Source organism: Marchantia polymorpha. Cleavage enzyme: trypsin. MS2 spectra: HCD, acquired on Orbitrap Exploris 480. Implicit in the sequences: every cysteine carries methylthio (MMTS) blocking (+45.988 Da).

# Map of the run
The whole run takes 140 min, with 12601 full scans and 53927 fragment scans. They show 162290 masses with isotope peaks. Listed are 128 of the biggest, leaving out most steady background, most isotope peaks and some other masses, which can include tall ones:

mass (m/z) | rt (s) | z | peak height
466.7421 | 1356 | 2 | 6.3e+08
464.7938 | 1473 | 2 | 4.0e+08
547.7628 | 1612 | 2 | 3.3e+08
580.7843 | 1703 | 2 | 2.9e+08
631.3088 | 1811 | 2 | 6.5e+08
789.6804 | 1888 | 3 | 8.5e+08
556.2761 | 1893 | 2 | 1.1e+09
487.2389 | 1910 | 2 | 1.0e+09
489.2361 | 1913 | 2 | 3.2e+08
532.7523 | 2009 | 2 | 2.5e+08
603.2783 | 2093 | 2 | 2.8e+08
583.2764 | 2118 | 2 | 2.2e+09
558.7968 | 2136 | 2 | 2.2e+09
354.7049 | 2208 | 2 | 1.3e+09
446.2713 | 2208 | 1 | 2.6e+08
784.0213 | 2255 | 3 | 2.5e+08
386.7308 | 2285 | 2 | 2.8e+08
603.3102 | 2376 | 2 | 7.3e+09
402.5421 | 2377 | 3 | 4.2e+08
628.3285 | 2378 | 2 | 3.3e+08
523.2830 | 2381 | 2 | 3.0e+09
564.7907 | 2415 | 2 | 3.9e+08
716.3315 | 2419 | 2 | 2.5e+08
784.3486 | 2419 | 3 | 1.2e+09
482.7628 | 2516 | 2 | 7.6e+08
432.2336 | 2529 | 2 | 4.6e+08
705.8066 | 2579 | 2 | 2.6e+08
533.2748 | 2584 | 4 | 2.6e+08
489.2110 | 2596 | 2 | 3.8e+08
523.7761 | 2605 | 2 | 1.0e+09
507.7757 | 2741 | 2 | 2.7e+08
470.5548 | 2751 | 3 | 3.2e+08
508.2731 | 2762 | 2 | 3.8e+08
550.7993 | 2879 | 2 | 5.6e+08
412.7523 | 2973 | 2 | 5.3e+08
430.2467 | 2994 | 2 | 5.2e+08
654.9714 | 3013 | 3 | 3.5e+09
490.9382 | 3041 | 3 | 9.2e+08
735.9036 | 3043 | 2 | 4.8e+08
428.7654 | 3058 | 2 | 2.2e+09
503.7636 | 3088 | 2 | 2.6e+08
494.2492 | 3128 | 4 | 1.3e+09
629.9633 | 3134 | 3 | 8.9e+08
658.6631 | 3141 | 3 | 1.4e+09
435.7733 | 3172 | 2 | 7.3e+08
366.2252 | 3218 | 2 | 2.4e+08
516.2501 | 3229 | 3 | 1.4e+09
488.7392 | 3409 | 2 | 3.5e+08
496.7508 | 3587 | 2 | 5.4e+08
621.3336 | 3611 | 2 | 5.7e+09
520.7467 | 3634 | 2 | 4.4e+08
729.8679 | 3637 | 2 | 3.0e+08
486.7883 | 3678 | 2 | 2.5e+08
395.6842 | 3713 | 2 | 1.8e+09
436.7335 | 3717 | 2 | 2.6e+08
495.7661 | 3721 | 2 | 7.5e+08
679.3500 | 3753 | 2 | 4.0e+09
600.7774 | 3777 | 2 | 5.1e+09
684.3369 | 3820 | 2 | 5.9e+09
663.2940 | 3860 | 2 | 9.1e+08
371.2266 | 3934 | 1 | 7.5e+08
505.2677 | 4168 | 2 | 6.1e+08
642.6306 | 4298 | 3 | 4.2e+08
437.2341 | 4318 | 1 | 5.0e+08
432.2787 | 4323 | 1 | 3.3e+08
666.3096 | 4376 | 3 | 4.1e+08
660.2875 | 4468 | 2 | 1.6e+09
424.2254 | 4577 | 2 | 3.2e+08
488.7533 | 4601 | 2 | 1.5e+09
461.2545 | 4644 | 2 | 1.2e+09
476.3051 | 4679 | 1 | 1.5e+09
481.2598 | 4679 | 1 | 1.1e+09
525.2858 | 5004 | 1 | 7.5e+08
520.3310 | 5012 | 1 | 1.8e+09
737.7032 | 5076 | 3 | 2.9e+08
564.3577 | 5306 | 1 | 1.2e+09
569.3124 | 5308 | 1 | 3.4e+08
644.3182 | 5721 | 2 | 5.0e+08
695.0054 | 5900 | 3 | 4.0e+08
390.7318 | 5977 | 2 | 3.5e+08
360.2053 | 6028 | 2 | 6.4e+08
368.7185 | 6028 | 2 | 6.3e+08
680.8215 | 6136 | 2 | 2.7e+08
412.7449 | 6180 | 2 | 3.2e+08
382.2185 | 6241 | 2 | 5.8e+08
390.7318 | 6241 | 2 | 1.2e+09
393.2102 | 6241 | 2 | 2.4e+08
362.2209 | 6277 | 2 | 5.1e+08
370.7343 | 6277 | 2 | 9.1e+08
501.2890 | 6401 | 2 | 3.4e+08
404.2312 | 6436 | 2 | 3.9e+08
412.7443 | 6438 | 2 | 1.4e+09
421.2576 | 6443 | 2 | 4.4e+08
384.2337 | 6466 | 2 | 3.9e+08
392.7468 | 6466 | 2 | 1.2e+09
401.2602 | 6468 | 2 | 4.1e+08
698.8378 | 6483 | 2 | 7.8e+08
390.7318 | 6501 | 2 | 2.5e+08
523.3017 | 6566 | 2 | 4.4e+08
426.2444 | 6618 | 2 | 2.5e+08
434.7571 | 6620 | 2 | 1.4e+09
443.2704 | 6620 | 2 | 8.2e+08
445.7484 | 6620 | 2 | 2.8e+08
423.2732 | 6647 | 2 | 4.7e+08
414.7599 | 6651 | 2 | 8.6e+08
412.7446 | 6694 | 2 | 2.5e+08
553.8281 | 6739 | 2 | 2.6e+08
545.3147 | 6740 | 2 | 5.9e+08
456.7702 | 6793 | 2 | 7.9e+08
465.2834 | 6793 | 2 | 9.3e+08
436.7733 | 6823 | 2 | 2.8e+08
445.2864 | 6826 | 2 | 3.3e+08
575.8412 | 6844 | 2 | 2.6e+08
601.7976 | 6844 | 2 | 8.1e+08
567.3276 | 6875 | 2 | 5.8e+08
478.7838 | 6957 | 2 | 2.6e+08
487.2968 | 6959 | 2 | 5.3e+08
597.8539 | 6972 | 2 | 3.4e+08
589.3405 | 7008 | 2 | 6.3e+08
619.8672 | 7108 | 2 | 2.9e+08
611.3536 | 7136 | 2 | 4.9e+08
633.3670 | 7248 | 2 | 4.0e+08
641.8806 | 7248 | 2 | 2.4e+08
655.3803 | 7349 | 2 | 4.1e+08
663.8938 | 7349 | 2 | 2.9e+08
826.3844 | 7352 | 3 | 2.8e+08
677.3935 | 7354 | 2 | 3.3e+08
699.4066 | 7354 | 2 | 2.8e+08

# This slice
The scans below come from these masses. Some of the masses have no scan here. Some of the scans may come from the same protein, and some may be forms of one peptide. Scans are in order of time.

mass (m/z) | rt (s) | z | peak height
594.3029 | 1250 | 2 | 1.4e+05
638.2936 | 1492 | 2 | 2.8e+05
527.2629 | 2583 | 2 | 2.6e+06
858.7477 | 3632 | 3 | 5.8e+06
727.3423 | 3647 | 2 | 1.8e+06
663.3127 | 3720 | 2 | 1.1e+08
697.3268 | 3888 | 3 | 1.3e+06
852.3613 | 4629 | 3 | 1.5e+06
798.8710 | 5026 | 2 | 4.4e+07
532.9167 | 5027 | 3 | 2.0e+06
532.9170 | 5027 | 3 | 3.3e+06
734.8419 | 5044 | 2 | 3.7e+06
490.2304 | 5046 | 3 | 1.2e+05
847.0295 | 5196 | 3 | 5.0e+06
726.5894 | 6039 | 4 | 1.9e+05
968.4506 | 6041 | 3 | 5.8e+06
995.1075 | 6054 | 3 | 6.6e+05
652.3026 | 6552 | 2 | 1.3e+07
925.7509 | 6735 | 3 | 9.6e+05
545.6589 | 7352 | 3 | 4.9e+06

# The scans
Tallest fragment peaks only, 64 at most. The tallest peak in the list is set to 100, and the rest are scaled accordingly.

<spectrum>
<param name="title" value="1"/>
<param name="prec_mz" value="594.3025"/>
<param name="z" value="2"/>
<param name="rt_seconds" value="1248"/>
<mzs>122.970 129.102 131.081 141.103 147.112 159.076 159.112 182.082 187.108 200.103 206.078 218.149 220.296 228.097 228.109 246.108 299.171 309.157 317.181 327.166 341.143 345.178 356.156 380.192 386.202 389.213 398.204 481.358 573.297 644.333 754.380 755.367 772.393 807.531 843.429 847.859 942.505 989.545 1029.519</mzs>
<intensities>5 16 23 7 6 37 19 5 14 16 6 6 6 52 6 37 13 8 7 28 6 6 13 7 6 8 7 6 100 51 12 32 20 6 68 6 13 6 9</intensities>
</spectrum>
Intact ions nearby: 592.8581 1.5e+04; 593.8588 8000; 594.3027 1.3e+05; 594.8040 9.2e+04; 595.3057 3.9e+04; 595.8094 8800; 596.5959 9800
Assigned peaks:
147.112	y1 +K
218.149	y2 +A
389.213	y4 +GN
573.297	y6 +PS
644.333	y7 +A
772.393	y8 +Q
843.429	y9 +A
942.505	y10 +V
1029.519	y11 +S
159.076	b2 +SA
246.108	b3 +S
345.178	b4 +V
129.102	y1-H2O
754.380	y8-H2O
755.367	y8-NH3
228.097	b3-H2O
327.166	b4-H2O
398.204	b5-H2O
131.081	a2
317.181	a4
159.112	int SV-CO
187.108	int SV
200.103	int AQ
299.171	int VAQ
356.156	int PSGN
386.202	int SVAQ
Possible sequences:
  SASVAQAPSGNAK (firm)
From: Eukaryotic translation initiation factor 5B (AXG93_4242s1090, A0A176VVP8)

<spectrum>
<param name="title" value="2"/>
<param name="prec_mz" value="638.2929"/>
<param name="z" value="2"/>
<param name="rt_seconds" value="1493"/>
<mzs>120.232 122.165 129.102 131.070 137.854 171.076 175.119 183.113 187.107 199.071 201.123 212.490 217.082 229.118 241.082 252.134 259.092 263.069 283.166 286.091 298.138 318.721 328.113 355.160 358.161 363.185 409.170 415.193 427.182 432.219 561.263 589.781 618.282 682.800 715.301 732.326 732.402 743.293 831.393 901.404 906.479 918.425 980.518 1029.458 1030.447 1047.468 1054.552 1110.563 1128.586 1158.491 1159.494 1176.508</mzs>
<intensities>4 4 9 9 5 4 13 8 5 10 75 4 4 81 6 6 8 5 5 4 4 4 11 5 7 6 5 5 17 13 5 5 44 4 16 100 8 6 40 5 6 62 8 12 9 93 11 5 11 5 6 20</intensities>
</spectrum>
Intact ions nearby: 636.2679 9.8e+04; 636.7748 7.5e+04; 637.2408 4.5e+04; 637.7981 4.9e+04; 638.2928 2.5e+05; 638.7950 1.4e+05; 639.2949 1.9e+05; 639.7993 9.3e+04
Assigned peaks:
175.119	y1 +R
432.219	y3 +QE
561.263	y4 +E
618.282	y5 +G
732.326	y6 +N
831.393	y7 +V
918.425	y8 +S
1047.468	y9 +E
1176.508	y10 +E
229.118	b2 +VE
358.161	b3 +E
415.193	y3-NH3
715.301	y6-NH3
901.404	y8-NH3
1029.458	y9-H2O
1030.447	y9-NH3
1158.491	y10-H2O
1159.494	y10-NH3
427.182	b4-H2O
201.123	a2
187.107	int SV
199.071	int ES-H2O
217.082	int ES
241.082	int EE-H2O
259.092	int EE
Possible sequences:
  VEESVNGEQER (firm)
From: Eukaryotic translation initiation factor 5B (AXG93_4242s1090, A0A176VVP8)

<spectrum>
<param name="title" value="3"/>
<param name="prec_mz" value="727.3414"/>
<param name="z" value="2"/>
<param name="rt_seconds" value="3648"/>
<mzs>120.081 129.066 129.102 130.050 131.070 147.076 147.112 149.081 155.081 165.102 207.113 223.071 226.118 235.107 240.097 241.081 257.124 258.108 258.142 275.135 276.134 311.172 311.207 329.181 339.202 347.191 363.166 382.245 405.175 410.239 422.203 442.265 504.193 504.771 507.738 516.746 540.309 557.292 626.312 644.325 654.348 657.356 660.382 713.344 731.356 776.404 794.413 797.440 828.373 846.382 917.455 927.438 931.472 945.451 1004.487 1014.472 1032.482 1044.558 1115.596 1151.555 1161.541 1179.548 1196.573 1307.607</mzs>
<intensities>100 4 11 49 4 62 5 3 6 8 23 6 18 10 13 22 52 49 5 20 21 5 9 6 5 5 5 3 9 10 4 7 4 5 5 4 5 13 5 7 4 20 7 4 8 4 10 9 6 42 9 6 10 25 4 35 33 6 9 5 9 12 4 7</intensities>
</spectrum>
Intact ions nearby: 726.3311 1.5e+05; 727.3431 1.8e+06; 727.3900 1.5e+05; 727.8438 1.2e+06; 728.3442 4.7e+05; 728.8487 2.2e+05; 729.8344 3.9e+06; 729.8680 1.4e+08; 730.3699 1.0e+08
Assigned peaks:
147.076	y1 +Q
275.135	y2 +Q
422.203	y3 +F
329.181	b3 +KAE
442.265	b4 +L
557.292	b5 +D
644.325	b6 +S
731.356	b7 +S
846.382	b8 +D
945.451	b9 +V
1032.482	b10 +S
516.746	b10²⁺
1179.548	b11 +F
1307.607	b12 +Q
129.066	y1-H2O
130.050	y1-NH3
257.124	y2-H2O
258.108	y2-NH3
405.175	y3-NH3
311.172	b3-H2O
626.312	b6-H2O
713.344	b7-H2O
828.373	b8-H2O
927.438	b9-H2O
1014.472	b10-H2O
507.738	b10-H2O²⁺
1161.541	b11-H2O
917.455	a9
1004.487	a10
1151.555	a11
207.113	int SF-CO
235.107	int SF
276.134	int FQ
363.166	int SFQ
120.081	imm F
Possible sequences:
  KAELDSSDVSFQQ (firm)
From: Eukaryotic translation initiation factor 5B (AXG93_4242s1090, A0A176VVP8)

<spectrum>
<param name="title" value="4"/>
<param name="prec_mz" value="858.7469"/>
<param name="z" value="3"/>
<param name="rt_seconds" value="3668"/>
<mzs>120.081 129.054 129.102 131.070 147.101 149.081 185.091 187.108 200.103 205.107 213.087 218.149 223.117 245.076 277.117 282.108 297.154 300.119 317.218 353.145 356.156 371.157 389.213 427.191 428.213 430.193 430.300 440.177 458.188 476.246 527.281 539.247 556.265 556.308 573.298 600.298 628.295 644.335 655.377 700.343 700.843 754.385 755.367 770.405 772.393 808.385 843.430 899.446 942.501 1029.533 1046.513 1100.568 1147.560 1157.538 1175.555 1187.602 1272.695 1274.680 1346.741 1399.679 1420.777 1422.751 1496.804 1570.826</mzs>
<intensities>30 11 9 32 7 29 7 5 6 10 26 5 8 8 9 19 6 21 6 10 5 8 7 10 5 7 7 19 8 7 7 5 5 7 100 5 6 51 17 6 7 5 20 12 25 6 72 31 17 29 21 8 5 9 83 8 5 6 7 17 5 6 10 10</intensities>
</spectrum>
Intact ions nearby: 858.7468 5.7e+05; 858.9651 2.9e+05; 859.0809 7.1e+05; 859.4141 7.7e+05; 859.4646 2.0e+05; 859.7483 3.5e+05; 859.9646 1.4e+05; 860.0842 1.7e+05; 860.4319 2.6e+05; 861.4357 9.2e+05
Relative to scan 1, the neutral mass is about 1386.63 Da heavier. Shared peaks include scan 1's y2, y4, y6, y7, y8, y9, y10 and y11.
Assigned peaks:
218.149	y2 +AK
389.213	y4 +GN
476.246	y5 +S
573.298	y6 +P
644.335	y7 +A
772.393	y8 +Q
843.430	y9 +A
942.501	y10 +V
1029.533	y11 +S
1100.568	y12 +A
1187.602	y13 +S
1399.679	y15 +PD
700.343	y15²⁺
556.308	b6
655.377	b7 +V
770.405	b8 +D
899.446	b9 +E
1046.513	b10 +F
1175.555	b11 +E
129.102	y1-H2O
754.385	y8-H2O
755.367	y8-NH3
1157.538	b11-H2O
628.295	b12-NH3²⁺
1147.560	a11
185.091	int PS
187.108	int SV
200.103	int AQ
213.087	int PD
245.076	int DE
277.117	int EF
282.108	int PDS-H2O
297.154	int QAP
300.119	int PDS
356.156	int PSGN
371.157	int PDSA
427.191	int PSGNA
428.213	int PTSAA
458.188	int PDSAS
527.281	int PTSAAV
120.081	imm F
700.843	y15²⁺ M+1
Possible sequences:
  KPTSAAVDEFEPDSASVAQAPSGNAK (firm)
From: Eukaryotic translation initiation factor 5B (AXG93_4242s1090, A0A176VVP8)

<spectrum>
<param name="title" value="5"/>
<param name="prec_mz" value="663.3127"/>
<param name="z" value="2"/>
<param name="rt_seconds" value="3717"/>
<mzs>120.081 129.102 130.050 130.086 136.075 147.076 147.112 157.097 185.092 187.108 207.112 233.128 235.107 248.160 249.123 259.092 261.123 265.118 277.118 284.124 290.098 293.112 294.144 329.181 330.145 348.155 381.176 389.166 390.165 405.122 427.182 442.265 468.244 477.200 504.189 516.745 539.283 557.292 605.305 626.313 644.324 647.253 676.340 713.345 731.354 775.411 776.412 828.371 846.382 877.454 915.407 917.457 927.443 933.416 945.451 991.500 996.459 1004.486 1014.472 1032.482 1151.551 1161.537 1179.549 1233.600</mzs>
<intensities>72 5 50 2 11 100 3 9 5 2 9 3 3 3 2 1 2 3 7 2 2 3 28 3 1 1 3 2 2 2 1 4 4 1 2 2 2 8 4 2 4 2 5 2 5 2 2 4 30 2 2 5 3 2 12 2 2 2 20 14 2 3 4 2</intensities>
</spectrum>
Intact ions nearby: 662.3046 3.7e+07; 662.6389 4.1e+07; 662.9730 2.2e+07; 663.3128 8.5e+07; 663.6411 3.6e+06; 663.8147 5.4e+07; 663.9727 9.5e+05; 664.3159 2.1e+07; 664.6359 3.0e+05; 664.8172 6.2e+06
Compared with scan 3, this peptide measures about 128.06 Da lighter. The peaks in common include scan 3's b6, b7, b8, b9, b10, b10²⁺, b11 and y1. Moved by the same mass: scan 3's y3 to 294.144 (y2 here).
Assigned peaks:
147.076	y1 +Q
294.144	y2 +F
381.176	y3 +S
329.181	b3 +KAE
442.265	b4 +L
557.292	b5 +D
644.324	b6 +S
731.354	b7 +S
846.382	b8 +D
945.451	b9 +V
1032.482	b10 +S
516.745	b10²⁺
1179.549	b11 +F
130.050	y1-NH3
277.118	y2-NH3
539.283	b5-H2O
626.313	b6-H2O
713.345	b7-H2O
828.371	b8-H2O
927.443	b9-H2O
1014.472	b10-H2O
1161.537	b11-H2O
917.457	a9
1004.486	a10
1151.551	a11
187.108	int VS
207.112	int SF-CO
235.107	int SF
290.098	int DSS
389.166	int SSDV
405.122	int DSSD
120.081	imm F
Possible sequences:
  KAELDSSDVSFQ (firm)
From: Eukaryotic translation initiation factor 5B (AXG93_4242s1090, A0A176VVP8)

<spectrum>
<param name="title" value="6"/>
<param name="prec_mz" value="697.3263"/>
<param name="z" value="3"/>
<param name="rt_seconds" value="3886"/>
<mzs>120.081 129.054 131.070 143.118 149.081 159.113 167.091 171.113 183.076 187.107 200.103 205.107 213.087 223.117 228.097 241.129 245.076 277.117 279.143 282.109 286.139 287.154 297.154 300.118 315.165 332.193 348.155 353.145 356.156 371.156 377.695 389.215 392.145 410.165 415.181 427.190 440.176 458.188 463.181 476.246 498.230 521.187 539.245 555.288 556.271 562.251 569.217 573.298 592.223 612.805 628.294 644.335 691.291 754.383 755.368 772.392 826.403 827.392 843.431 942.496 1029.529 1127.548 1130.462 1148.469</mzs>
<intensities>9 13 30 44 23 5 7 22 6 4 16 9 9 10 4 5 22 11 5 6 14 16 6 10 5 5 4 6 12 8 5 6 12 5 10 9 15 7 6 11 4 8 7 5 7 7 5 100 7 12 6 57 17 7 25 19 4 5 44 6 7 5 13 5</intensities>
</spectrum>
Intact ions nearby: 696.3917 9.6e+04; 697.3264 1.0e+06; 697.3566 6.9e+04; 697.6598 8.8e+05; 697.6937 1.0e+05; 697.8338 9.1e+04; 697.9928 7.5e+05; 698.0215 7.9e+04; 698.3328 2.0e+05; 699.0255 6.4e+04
Relative to scan 4, the neutral mass is about 484.26 Da lighter. Shared peaks include scan 4's y4, y5, y6, y7, y8, y9, y10 and y11. Moved by the same mass: that scan's b7 to 171.113 (b2 here), b8 to 286.139 (b3 here), b9 to 415.181 (b4 here), b10 to 562.251 (b5 here), b11 to 691.291 (b6 here).
Assigned peaks:
332.193	y3 +NAK
389.215	y4 +G
476.246	y5 +S
573.298	y6 +P
287.154	y6²⁺
644.335	y7 +A
772.392	y8 +Q
843.431	y9 +A
942.496	y10 +V
1029.529	y11 +S
171.113	b2 +AV
286.139	b3 +D
415.181	b4 +E
562.251	b5 +F
691.291	b6 +E
1148.469	b11
315.165	y3-NH3
555.288	y6-H2O
556.271	y6-NH3
754.383	y8-H2O
755.368	y8-NH3
377.695	y8-H2O²⁺
826.403	y9-NH3
1130.462	b11-H2O
143.118	a2
159.113	int SV-CO
187.107	int SV
200.103	int AQ
213.087	int PD
245.076	int DE
277.117	int EF
282.109	int PDS-H2O
297.154	int QAP
300.118	int PDS
356.156	int PSGN
371.156	int PDSA
392.145	int DEF
427.190	int PSGNA
458.188	int PDSAS
521.187	int DEFE
120.081	imm F
Possible sequences:
  AVDEFEPDSASVAQAPSGNAK (firm)
From: Eukaryotic translation initiation factor 5B (AXG93_4242s1090, A0A176VVP8)

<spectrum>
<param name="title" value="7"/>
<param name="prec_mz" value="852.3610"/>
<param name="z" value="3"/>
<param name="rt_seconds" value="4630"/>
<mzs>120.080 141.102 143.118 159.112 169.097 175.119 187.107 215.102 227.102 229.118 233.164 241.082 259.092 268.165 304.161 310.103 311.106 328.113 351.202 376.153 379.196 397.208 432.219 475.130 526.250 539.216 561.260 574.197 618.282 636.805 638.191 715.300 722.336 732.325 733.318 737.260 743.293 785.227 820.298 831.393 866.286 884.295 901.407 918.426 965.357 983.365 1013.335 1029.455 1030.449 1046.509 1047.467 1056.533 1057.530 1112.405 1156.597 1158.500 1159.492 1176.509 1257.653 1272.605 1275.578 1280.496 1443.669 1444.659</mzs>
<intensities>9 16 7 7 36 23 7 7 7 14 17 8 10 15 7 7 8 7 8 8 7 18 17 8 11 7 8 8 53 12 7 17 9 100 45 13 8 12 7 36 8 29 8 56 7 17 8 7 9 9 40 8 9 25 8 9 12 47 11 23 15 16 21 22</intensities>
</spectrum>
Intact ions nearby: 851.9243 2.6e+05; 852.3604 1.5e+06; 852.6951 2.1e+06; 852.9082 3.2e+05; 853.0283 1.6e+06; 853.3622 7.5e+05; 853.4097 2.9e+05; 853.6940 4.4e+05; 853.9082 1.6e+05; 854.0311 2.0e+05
Compared with scan 2, the neutral mass is about 1279.49 Da heavier. The peaks in common include scan 2's y3, y4, y5, y6, y7, y8, y9 and y10.
Assigned peaks:
175.119	y1 +R
304.161	y2 +E
432.219	y3 +Q
561.260	y4 +E
618.282	y5 +G
732.325	y6 +N
831.393	y7 +V
918.426	y8 +S
1047.467	y9 +E
1176.509	y10 +E
1275.578	y11 +V
1443.669	y13 +PA
722.336	y13²⁺
215.102	b2 +VD
574.197	b5 +DDE
737.260	b6 +Y
884.295	b7 +M[Oxidation]
983.365	b8 +V
1112.405	b9 +E
1280.496	b11 +PA
715.300	y6-NH3
1029.455	y9-H2O
1030.449	y9-NH3
1158.500	y10-H2O
1159.492	y10-NH3
820.298	b7-CH4SO
866.286	b7-H2O
965.357	b8-H2O
187.107	a2
141.102	int PA-CO
169.097	int PA
227.102	int EP
229.118	int VE
241.082	int EE-H2O
259.092	int EE
268.165	int PAV
311.106	int YM[Oxidation]
376.153	int M[Oxidation]VE
397.208	int VEPA
475.130	int DDDE
526.250	int PAVEE
539.216	int EYM[Oxidation]V
1444.659	y13 M+1
Possible sequences:
  VDDDEYM[Oxidation]VEPAVEESVNGEQER (firm)
From: Eukaryotic translation initiation factor 5B (AXG93_4242s1090, A0A176VVP8)

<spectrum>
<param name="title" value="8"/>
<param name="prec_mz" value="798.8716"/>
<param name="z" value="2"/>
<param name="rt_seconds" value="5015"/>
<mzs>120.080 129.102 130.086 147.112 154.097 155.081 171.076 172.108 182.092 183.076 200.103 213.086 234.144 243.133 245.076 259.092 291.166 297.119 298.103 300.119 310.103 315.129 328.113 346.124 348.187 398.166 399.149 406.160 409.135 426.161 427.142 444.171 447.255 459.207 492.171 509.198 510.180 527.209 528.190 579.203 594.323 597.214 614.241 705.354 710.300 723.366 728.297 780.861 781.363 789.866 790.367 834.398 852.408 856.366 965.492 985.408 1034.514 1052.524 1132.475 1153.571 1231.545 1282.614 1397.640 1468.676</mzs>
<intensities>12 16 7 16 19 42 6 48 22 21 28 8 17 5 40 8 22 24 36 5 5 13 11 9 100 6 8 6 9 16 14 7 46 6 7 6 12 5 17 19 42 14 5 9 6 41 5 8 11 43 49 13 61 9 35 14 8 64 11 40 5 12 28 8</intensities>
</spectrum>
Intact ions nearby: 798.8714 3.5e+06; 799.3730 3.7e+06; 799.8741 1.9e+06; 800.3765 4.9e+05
Assigned peaks:
147.112	y1 +K
234.144	y2 +S
291.166	y3 +G
348.187	y4 +G
447.255	y5 +V
594.323	y6 +F
723.366	y7 +E
852.408	y8 +E
965.492	y9 +L
1052.524	y10 +S
1153.571	y11 +T
1282.614	y12 +E
1397.640	y13 +D
1468.676	y14 +A
200.103	b2 +QA
315.129	b3 +D
444.171	b4 +E
129.102	y1-H2O
130.086	y1-NH3
705.354	y7-H2O
834.398	y8-H2O
1034.514	y10-H2O
182.092	b2-H2O
183.076	b2-NH3
297.119	b3-H2O
298.103	b3-NH3
426.161	b4-H2O
427.142	b4-NH3
527.209	b5-H2O
528.190	b5-NH3
614.241	b6-H2O
856.366	b8-H2O
985.408	b9-H2O
1132.475	b10-H2O
1231.545	b11-H2O
172.108	a2
789.866	precursor-H2O²⁺
243.133	int LE
245.076	int DE
259.092	int EE
328.113	int DET-H2O
346.124	int DET
406.160	int EEF
459.207	int SLEE
120.080	imm F
790.367	precursor-H2O²⁺ M+1
Possible sequences:
  QADETSLEEFVGGSK (firm)
From: Eukaryotic translation initiation factor 5B (AXG93_4242s1090, A0A176VVP8)

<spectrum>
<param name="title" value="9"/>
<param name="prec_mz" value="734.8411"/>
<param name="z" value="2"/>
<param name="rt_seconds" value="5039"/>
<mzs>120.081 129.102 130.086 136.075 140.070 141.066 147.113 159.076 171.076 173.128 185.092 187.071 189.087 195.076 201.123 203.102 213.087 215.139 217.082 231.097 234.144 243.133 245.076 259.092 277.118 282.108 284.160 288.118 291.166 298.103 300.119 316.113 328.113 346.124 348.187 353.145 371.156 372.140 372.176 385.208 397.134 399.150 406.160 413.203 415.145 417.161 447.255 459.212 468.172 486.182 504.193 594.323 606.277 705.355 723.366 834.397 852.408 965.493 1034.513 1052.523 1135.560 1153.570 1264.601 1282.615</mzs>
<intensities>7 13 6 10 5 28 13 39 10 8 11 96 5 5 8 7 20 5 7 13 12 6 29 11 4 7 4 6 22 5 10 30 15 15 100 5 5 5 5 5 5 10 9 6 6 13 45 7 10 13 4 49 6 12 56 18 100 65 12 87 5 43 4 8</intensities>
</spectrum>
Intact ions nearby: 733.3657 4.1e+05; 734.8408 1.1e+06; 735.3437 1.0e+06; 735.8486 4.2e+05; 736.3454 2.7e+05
Relative to scan 8, this peptide measures about 128.06 Da lighter. Shared peaks include that scan's y5, y6, y7, y8, y9, y10, y11 and y12. Moved by the same mass: scan 8's b3 to 187.071 (b2 here), b4 to 316.113 (b3 here).
Assigned peaks:
147.113	y1 +K
234.144	y2 +S
291.166	y3 +G
348.187	y4 +G
447.255	y5 +V
594.323	y6 +F
723.366	y7 +E
852.408	y8 +E
965.493	y9 +L
1052.523	y10 +S
1153.570	y11 +T
1282.615	y12 +E
187.071	b2 +AD
316.113	b3 +E
417.161	b4 +T
504.193	b5 +S
129.102	y1-H2O
130.086	y1-NH3
705.355	y7-H2O
834.397	y8-H2O
1034.513	y10-H2O
1135.560	y11-H2O
1264.601	y12-H2O
298.103	b3-H2O
399.150	b4-H2O
486.182	b5-H2O
159.076	a2
288.118	a3
171.076	int TS-H2O
173.128	int SL-CO
189.087	int TS
201.123	int SL
203.102	int ET-CO
213.087	int ET-H2O
215.139	int LE-CO
217.082	int DE-CO
231.097	int ET
243.133	int LE
245.076	int DE
259.092	int EE
277.118	int EF
328.113	int DET-H2O
346.124	int DET
372.176	int LEE
406.160	int EEF
120.081	imm F
Possible sequences:
  ADETSLEEFVGGSK (firm)
From: Eukaryotic translation initiation factor 5B (AXG93_4242s1090, A0A176VVP8)

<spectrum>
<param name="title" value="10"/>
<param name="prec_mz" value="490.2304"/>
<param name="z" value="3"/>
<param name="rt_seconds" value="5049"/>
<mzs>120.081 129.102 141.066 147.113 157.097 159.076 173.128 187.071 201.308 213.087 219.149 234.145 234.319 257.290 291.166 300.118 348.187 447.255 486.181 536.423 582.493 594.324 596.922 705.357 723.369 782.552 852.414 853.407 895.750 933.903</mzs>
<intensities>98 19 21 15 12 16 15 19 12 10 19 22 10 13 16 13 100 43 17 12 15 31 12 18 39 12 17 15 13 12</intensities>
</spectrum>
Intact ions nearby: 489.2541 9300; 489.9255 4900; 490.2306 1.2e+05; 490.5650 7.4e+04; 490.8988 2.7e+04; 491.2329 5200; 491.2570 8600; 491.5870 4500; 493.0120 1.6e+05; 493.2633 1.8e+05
The same neutral mass as scan 9, in a different charge state and at about the same time. Shared peaks include that scan's y1, y2, y3, y4, y5, y6, y7 and y8.
Assigned peaks:
147.113	y1 +K
234.145	y2 +S
291.166	y3 +G
348.187	y4 +G
447.255	y5 +V
594.324	y6 +F
723.369	y7 +E
852.414	y8 +E
187.071	b2 +AD
129.102	y1-H2O
705.357	y7-H2O
486.181	b5-H2O
159.076	a2
157.097	int VG
120.081	imm F
Possible sequences:
  ADETSLEEFVGGSK (firm)
From: Eukaryotic translation initiation factor 5B (AXG93_4242s1090, A0A176VVP8)

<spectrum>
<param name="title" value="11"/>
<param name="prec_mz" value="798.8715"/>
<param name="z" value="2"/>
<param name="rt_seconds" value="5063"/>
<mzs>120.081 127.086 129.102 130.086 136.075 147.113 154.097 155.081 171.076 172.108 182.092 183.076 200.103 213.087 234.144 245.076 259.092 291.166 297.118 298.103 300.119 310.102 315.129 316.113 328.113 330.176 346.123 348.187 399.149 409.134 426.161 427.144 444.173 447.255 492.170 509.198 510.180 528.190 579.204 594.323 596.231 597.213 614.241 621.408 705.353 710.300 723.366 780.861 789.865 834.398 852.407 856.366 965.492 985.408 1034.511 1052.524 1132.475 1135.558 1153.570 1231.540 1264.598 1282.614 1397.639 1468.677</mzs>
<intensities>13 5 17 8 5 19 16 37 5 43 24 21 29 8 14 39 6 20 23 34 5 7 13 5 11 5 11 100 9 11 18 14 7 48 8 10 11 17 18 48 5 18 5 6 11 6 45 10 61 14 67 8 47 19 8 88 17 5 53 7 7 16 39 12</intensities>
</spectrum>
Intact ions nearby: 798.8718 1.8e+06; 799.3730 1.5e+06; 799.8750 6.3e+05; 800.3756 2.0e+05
Same precursor as scan 8. Recurring here: that scan's y7, y8, y9, y10, y11, y12, y13 and y14.
Assigned peaks:
147.113	y1 +K
234.144	y2 +S
291.166	y3 +G
348.187	y4 +G
447.255	y5 +V
594.323	y6 +F
723.366	y7 +E
852.407	y8 +E
965.492	y9 +L
1052.524	y10 +S
1153.570	y11 +T
1282.614	y12 +E
1397.639	y13 +D
1468.677	y14 +A
200.103	b2 +QA
315.129	b3 +D
444.173	b4 +E
129.102	y1-H2O
130.086	y1-NH3
330.176	y4-H2O
705.353	y7-H2O
834.398	y8-H2O
1034.511	y10-H2O
1135.558	y11-H2O
1264.598	y12-H2O
182.092	b2-H2O
183.076	b2-NH3
297.118	b3-H2O
298.103	b3-NH3
426.161	b4-H2O
427.144	b4-NH3
528.190	b5-NH3
614.241	b6-H2O
856.366	b8-H2O
985.408	b9-H2O
1132.475	b10-H2O
1231.540	b11-H2O
172.108	a2
789.865	precursor-H2O²⁺
245.076	int DE
259.092	int EE
316.113	int ADE
328.113	int DET-H2O
346.123	int DET
120.081	imm F
Possible sequences:
  QADETSLEEFVGGSK (firm)
From: Eukaryotic translation initiation factor 5B (AXG93_4242s1090, A0A176VVP8)

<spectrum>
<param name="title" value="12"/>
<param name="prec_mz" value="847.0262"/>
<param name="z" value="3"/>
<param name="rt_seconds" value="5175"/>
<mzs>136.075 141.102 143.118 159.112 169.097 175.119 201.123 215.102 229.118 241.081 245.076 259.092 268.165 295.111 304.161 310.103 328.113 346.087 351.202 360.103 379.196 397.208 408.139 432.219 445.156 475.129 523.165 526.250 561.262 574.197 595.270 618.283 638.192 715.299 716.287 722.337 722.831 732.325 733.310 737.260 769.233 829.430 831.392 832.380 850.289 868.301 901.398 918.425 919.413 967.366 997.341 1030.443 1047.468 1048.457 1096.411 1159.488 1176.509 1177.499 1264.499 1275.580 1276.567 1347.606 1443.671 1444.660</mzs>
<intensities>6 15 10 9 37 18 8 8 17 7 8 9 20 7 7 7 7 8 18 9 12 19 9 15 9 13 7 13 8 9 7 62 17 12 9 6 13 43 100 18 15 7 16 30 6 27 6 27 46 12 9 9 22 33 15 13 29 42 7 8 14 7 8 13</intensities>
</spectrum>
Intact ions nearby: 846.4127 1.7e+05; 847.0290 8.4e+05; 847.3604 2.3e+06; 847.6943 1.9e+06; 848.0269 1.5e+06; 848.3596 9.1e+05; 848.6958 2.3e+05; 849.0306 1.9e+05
Compared with scan 7, this peptide measures about 16.00 Da lighter. Recurring here: that scan's y6, y7, y8, y9, y10, y11, y13 and y13²⁺. Moved by the same mass: that scan's b7 to 868.301, b8 to 967.366, b9 to 1096.411, b11 to 1264.499.
Assigned peaks:
175.119	y1 +R
304.161	y2 +E
432.219	y3 +Q
561.262	y4 +E
618.283	y5 +G
732.325	y6 +N
831.392	y7 +V
918.425	y8 +S
1047.468	y9 +E
1176.509	y10 +E
1275.580	y11 +V
1443.671	y13 +PA
722.337	y13²⁺
215.102	b2 +VD
445.156	b4 +DD
574.197	b5 +E
737.260	b6 +Y
868.301	b7 +M
967.366	b8 +V
1096.411	b9 +E
1264.499	b11 +PA
715.299	y6-NH3
901.398	y8-NH3
1030.443	y9-NH3
1159.488	y10-NH3
850.289	b7-H2O
141.102	int PA-CO
169.097	int PA
201.123	int VE-CO
229.118	int VE
241.081	int EE-H2O
245.076	int DE
259.092	int EE
268.165	int PAV
295.111	int YM
346.087	int DDD
360.103	int DDE
397.208	int VEPA
408.139	int DEY
475.129	int DDDE
523.165	int DDEY
526.250	int PAVEE
136.075	imm Y
Possible sequences:
  VDDDEYMVEPAVEESVNGEQER (firm)
From: Eukaryotic translation initiation factor 5B (AXG93_4242s1090, A0A176VVP8)

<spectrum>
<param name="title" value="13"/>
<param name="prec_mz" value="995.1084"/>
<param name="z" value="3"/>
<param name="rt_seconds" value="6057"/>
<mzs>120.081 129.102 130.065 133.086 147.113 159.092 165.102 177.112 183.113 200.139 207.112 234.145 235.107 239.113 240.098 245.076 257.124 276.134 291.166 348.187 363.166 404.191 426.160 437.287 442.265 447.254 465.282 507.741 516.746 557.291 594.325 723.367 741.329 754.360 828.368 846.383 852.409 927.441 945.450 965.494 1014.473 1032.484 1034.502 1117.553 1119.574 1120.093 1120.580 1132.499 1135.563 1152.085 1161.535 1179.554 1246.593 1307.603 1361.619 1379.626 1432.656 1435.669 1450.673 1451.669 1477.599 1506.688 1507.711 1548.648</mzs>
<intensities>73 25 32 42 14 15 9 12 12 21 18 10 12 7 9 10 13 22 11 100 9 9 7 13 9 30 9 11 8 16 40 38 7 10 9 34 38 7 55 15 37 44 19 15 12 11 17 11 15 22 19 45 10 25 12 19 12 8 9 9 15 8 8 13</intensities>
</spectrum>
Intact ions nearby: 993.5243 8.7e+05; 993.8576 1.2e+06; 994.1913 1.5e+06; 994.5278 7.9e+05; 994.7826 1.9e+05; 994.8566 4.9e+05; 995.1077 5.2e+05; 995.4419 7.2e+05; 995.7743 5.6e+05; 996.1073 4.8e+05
Compared with scan 8, this peptide measures about 1386.57 Da heavier. The peaks in common include that scan's y2, y3, y4, y5, y6, y7, y8 and y9.
Assigned peaks:
147.113	y1 +K
234.145	y2 +S
291.166	y3 +G
348.187	y4 +G
447.254	y5 +V
594.325	y6 +F
723.367	y7 +E
852.409	y8 +E
965.494	y9 +L
1132.499	y10 +S[Phospho]
1477.599	y13 +DET
1548.648	y14 +A
200.139	b2 +KA
442.265	b4 +EL
557.291	b5 +D
846.383	b8 +SSD
945.450	b9 +V
1032.484	b10 +S
516.746	b10²⁺
1179.554	b11 +F
1307.603	b12 +Q
1435.669	b13 +Q
129.102	y1-H2O
1135.563	y11-H3PO4
1379.626	y13-H3PO4
1450.673	y14-H3PO4
183.113	b2-NH3
828.368	b8-H2O
927.441	b9-H2O
1014.473	b10-H2O
507.741	b10-H2O²⁺
1161.535	b11-H2O
207.112	int SF-CO
235.107	int SF
245.076	int DE
257.124	int QQ
276.134	int FQ
363.166	int SFQ
404.191	int FQQ
120.081	imm F
1451.669	y14-H3PO4 M+1
Possible sequences:
  KAELDSSDVSFQQADETS[Phospho]LEEFVGGSK (firm)
From: Eukaryotic translation initiation factor 5B (AXG93_4242s1090, A0A176VVP8)

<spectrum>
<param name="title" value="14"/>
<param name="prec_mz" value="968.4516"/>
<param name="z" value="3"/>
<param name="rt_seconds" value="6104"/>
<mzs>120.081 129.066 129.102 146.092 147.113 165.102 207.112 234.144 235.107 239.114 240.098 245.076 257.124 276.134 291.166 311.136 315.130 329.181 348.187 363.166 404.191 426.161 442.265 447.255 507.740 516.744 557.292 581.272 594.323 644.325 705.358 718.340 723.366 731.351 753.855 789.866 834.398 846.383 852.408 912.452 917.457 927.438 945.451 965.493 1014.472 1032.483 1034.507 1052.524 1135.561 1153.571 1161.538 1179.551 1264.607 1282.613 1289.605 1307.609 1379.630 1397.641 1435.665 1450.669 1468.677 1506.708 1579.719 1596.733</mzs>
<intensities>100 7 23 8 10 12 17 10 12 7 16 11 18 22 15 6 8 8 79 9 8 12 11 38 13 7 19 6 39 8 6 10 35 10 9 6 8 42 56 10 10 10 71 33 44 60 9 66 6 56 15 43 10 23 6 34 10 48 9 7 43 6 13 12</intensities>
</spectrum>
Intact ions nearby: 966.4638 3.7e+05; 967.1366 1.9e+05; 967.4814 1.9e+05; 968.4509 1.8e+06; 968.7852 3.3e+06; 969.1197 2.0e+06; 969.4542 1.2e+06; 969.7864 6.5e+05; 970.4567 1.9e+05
Against scan 13, this peptide measures about 79.97 Da lighter. Recurring here: that scan's y2, y3, y4, y5, y6, y7, y8 and y9. Moved by the same mass: that scan's y10 to 1052.524, y13 to 1397.641, y14 to 1468.677.
Assigned peaks:
147.113	y1 +K
234.144	y2 +S
291.166	y3 +G
348.187	y4 +G
447.255	y5 +V
594.323	y6 +F
723.366	y7 +E
852.408	y8 +E
965.493	y9 +L
1052.524	y10 +S
1153.571	y11 +T
1282.613	y12 +E
1397.641	y13 +D
1468.677	y14 +A
1596.733	y15 +Q
329.181	b3 +KAE
442.265	b4 +L
557.292	b5 +D
644.325	b6 +S
731.351	b7 +S
846.383	b8 +D
945.451	b9 +V
1032.483	b10 +S
516.744	b10²⁺
1179.551	b11 +F
1307.609	b12 +Q
1435.665	b13 +Q
718.340	b13²⁺
1506.708	b14 +A
753.855	b14²⁺
129.102	y1-H2O
705.358	y7-H2O
834.398	y8-H2O
1034.507	y10-H2O
1135.561	y11-H2O
1264.607	y12-H2O
1379.630	y13-H2O
1450.669	y14-H2O
1579.719	y15-NH3
789.866	y15-H2O²⁺
927.438	b9-H2O
1014.472	b10-H2O
507.740	b10-H2O²⁺
1161.538	b11-H2O
581.272	b11-H2O²⁺
1289.605	b12-H2O
917.457	a9
207.112	int SF-CO
235.107	int SF
245.076	int DE
257.124	int QQ
276.134	int FQ
315.130	int QAD
363.166	int SFQ
404.191	int FQQ
120.081	imm F
Possible sequences:
  KAELDSSDVSFQQADETSLEEFVGGSK (firm)
From: Eukaryotic translation initiation factor 5B (AXG93_4242s1090, A0A176VVP8)

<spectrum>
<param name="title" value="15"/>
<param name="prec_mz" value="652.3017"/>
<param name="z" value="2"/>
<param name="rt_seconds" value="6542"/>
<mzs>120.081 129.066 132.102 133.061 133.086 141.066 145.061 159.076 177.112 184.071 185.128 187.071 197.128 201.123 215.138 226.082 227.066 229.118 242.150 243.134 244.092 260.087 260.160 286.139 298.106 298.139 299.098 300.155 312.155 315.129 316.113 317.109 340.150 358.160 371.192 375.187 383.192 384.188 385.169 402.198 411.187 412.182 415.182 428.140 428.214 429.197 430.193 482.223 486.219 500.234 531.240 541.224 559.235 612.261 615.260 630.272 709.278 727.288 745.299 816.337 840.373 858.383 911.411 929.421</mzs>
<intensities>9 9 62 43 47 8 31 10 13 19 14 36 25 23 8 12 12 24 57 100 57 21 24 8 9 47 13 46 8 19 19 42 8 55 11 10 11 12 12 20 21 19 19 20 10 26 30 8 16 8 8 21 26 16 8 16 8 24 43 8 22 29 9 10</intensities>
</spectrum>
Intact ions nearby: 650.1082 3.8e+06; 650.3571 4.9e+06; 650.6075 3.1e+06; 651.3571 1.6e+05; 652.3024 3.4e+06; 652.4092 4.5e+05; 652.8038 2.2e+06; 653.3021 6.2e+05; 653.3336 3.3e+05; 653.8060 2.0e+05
Assigned peaks:
132.102	y1 +L
260.160	y2 +Q
375.187	y3 +D
145.061	b2 +GS
317.109	b4 +GD
430.193	b5 +L
559.235	b6 +E
630.272	b7 +A
745.299	b8 +D
858.383	b9 +L
929.421	b10 +A
242.150	y2-H2O
243.134	y2-NH3
358.160	y3-NH3
428.214	y4-H2O
429.197	y4-NH3
184.071	b3-H2O
299.098	b4-H2O
412.182	b5-H2O
541.224	b6-H2O
612.261	b7-H2O
727.288	b8-H2O
840.373	b9-H2O
911.411	b10-H2O
402.198	a5
531.240	a6
159.076	int AD-CO
185.128	int LA
187.071	int AD
201.123	int DL-CO
229.118	int DL
244.092	int DQ
260.087	int SGD
286.139	int GDL
300.155	int ADL
315.129	int ADQ
316.113	int EAD
371.192	int ADLA
415.182	int GDLE
Possible sequences:
  GSGDLEADLADQL (firm)
From: Eukaryotic translation initiation factor 5B (AXG93_4242s1090, A0A176VVP8)

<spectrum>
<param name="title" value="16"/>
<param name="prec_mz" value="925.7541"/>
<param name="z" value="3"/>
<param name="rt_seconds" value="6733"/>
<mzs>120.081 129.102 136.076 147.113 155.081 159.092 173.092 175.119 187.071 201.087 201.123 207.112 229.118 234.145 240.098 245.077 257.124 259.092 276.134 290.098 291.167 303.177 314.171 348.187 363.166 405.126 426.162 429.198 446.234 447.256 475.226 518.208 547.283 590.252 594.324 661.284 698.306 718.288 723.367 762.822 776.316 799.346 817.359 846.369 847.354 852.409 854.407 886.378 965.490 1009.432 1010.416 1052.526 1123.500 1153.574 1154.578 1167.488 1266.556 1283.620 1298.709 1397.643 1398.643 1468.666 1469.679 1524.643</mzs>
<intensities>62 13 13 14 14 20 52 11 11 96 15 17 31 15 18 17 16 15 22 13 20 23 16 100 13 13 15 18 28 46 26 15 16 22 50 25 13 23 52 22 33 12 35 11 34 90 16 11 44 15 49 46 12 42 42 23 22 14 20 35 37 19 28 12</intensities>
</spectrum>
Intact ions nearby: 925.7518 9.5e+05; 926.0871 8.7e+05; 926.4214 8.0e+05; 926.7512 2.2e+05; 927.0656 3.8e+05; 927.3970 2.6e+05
Against scan 14, the neutral mass is about 128.09 Da lighter. Recurring here: scan 14's y6, y7, y8, y9, y10, y11, y13 and y14. Moved by the same mass: that scan's b3 to 201.087 (b2 here), b4 to 314.171 (b3 here), b5 to 429.198 (b4 here), b8 to 718.288 (b7 here), b9 to 817.359 (b8 here).
Assigned peaks:
147.113	y1 +K
234.145	y2 +S
291.167	y3 +G
348.187	y4 +G
447.256	y5 +V
594.324	y6 +F
723.367	y7 +E
852.409	y8 +E
965.490	y9 +L
1052.526	y10 +S
1153.574	y11 +T
1397.643	y13 +DE
1468.666	y14 +A
201.087	b2 +AE
314.171	b3 +L
429.198	b4 +D
718.288	b7 +SSD
817.359	b8 +V
129.102	y1-H2O
799.346	b8-H2O
886.378	b9-H2O
173.092	a2
187.071	int AD
201.123	int SL
229.118	int LD
245.077	int DE
257.124	int QQ
259.092	int EE
276.134	int FQ
290.098	int DSS
363.166	int SFQ
405.126	int DSSD
475.226	int FQQA
120.081	imm F
1154.578	y11 M+1
1398.643	y13 M+1
1469.679	y14 M+1
Possible sequences:
  AELDSSDVSFQQADETSLEEFVGGSK (firm)
From: Eukaryotic translation initiation factor 5B (AXG93_4242s1090, A0A176VVP8)

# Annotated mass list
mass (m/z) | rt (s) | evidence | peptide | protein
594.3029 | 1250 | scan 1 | SASVAQAPSGNAK | Eukaryotic translation initiation factor 5B (A0A176VVP8)
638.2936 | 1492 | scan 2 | VEESVNGEQER | Eukaryotic translation initiation factor 5B (A0A176VVP8)
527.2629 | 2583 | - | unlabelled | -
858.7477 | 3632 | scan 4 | KPTSAAVDEFEPDSASVAQAPSGNAK | Eukaryotic translation initiation factor 5B (A0A176VVP8)
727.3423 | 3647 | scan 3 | KAELDSSDVSFQQ | Eukaryotic translation initiation factor 5B (A0A176VVP8)
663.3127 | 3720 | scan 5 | KAELDSSDVSFQ | Eukaryotic translation initiation factor 5B (A0A176VVP8)
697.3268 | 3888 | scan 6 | AVDEFEPDSASVAQAPSGNAK | Eukaryotic translation initiation factor 5B (A0A176VVP8)
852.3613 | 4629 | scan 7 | VDDDEYM[Oxidation]VEPAVEESVNGEQER | Eukaryotic translation initiation factor 5B (A0A176VVP8)
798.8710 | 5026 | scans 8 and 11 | QADETSLEEFVGGSK | Eukaryotic translation initiation factor 5B (A0A176VVP8)
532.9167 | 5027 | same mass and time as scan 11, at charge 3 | QADETSLEEFVGGSK | Eukaryotic translation initiation factor 5B (A0A176VVP8)
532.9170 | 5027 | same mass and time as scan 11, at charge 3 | QADETSLEEFVGGSK | Eukaryotic translation initiation factor 5B (A0A176VVP8)
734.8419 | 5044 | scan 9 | ADETSLEEFVGGSK | Eukaryotic translation initiation factor 5B (A0A176VVP8)
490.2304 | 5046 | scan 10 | ADETSLEEFVGGSK | Eukaryotic translation initiation factor 5B (A0A176VVP8)
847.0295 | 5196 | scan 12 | VDDDEYMVEPAVEESVNGEQER | Eukaryotic translation initiation factor 5B (A0A176VVP8)
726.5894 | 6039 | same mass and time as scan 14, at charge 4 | KAELDSSDVSFQQADETSLEEFVGGSK | Eukaryotic translation initiation factor 5B (A0A176VVP8)
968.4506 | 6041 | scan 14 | KAELDSSDVSFQQADETSLEEFVGGSK | Eukaryotic translation initiation factor 5B (A0A176VVP8)
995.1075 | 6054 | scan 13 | KAELDSSDVSFQQADETS[Phospho]LEEFVGGSK | Eukaryotic translation initiation factor 5B (A0A176VVP8)
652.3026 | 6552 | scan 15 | GSGDLEADLADQL | Eukaryotic translation initiation factor 5B (A0A176VVP8)
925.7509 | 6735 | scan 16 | AELDSSDVSFQQADETSLEEFVGGSK | Eukaryotic translation initiation factor 5B (A0A176VVP8)
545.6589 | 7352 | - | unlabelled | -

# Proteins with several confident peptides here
- Scans 1, 2, 3, 4, 5, 6, 7, 8, 9, 10, 11, 12, 13, 14, 15 and 16: 12 peptides of Eukaryotic translation initiation factor 5B (AXG93_4242s1090, A0A176VVP8). These scans cover residues 5-30, 40-74 and 92-118 of its 1601 residues.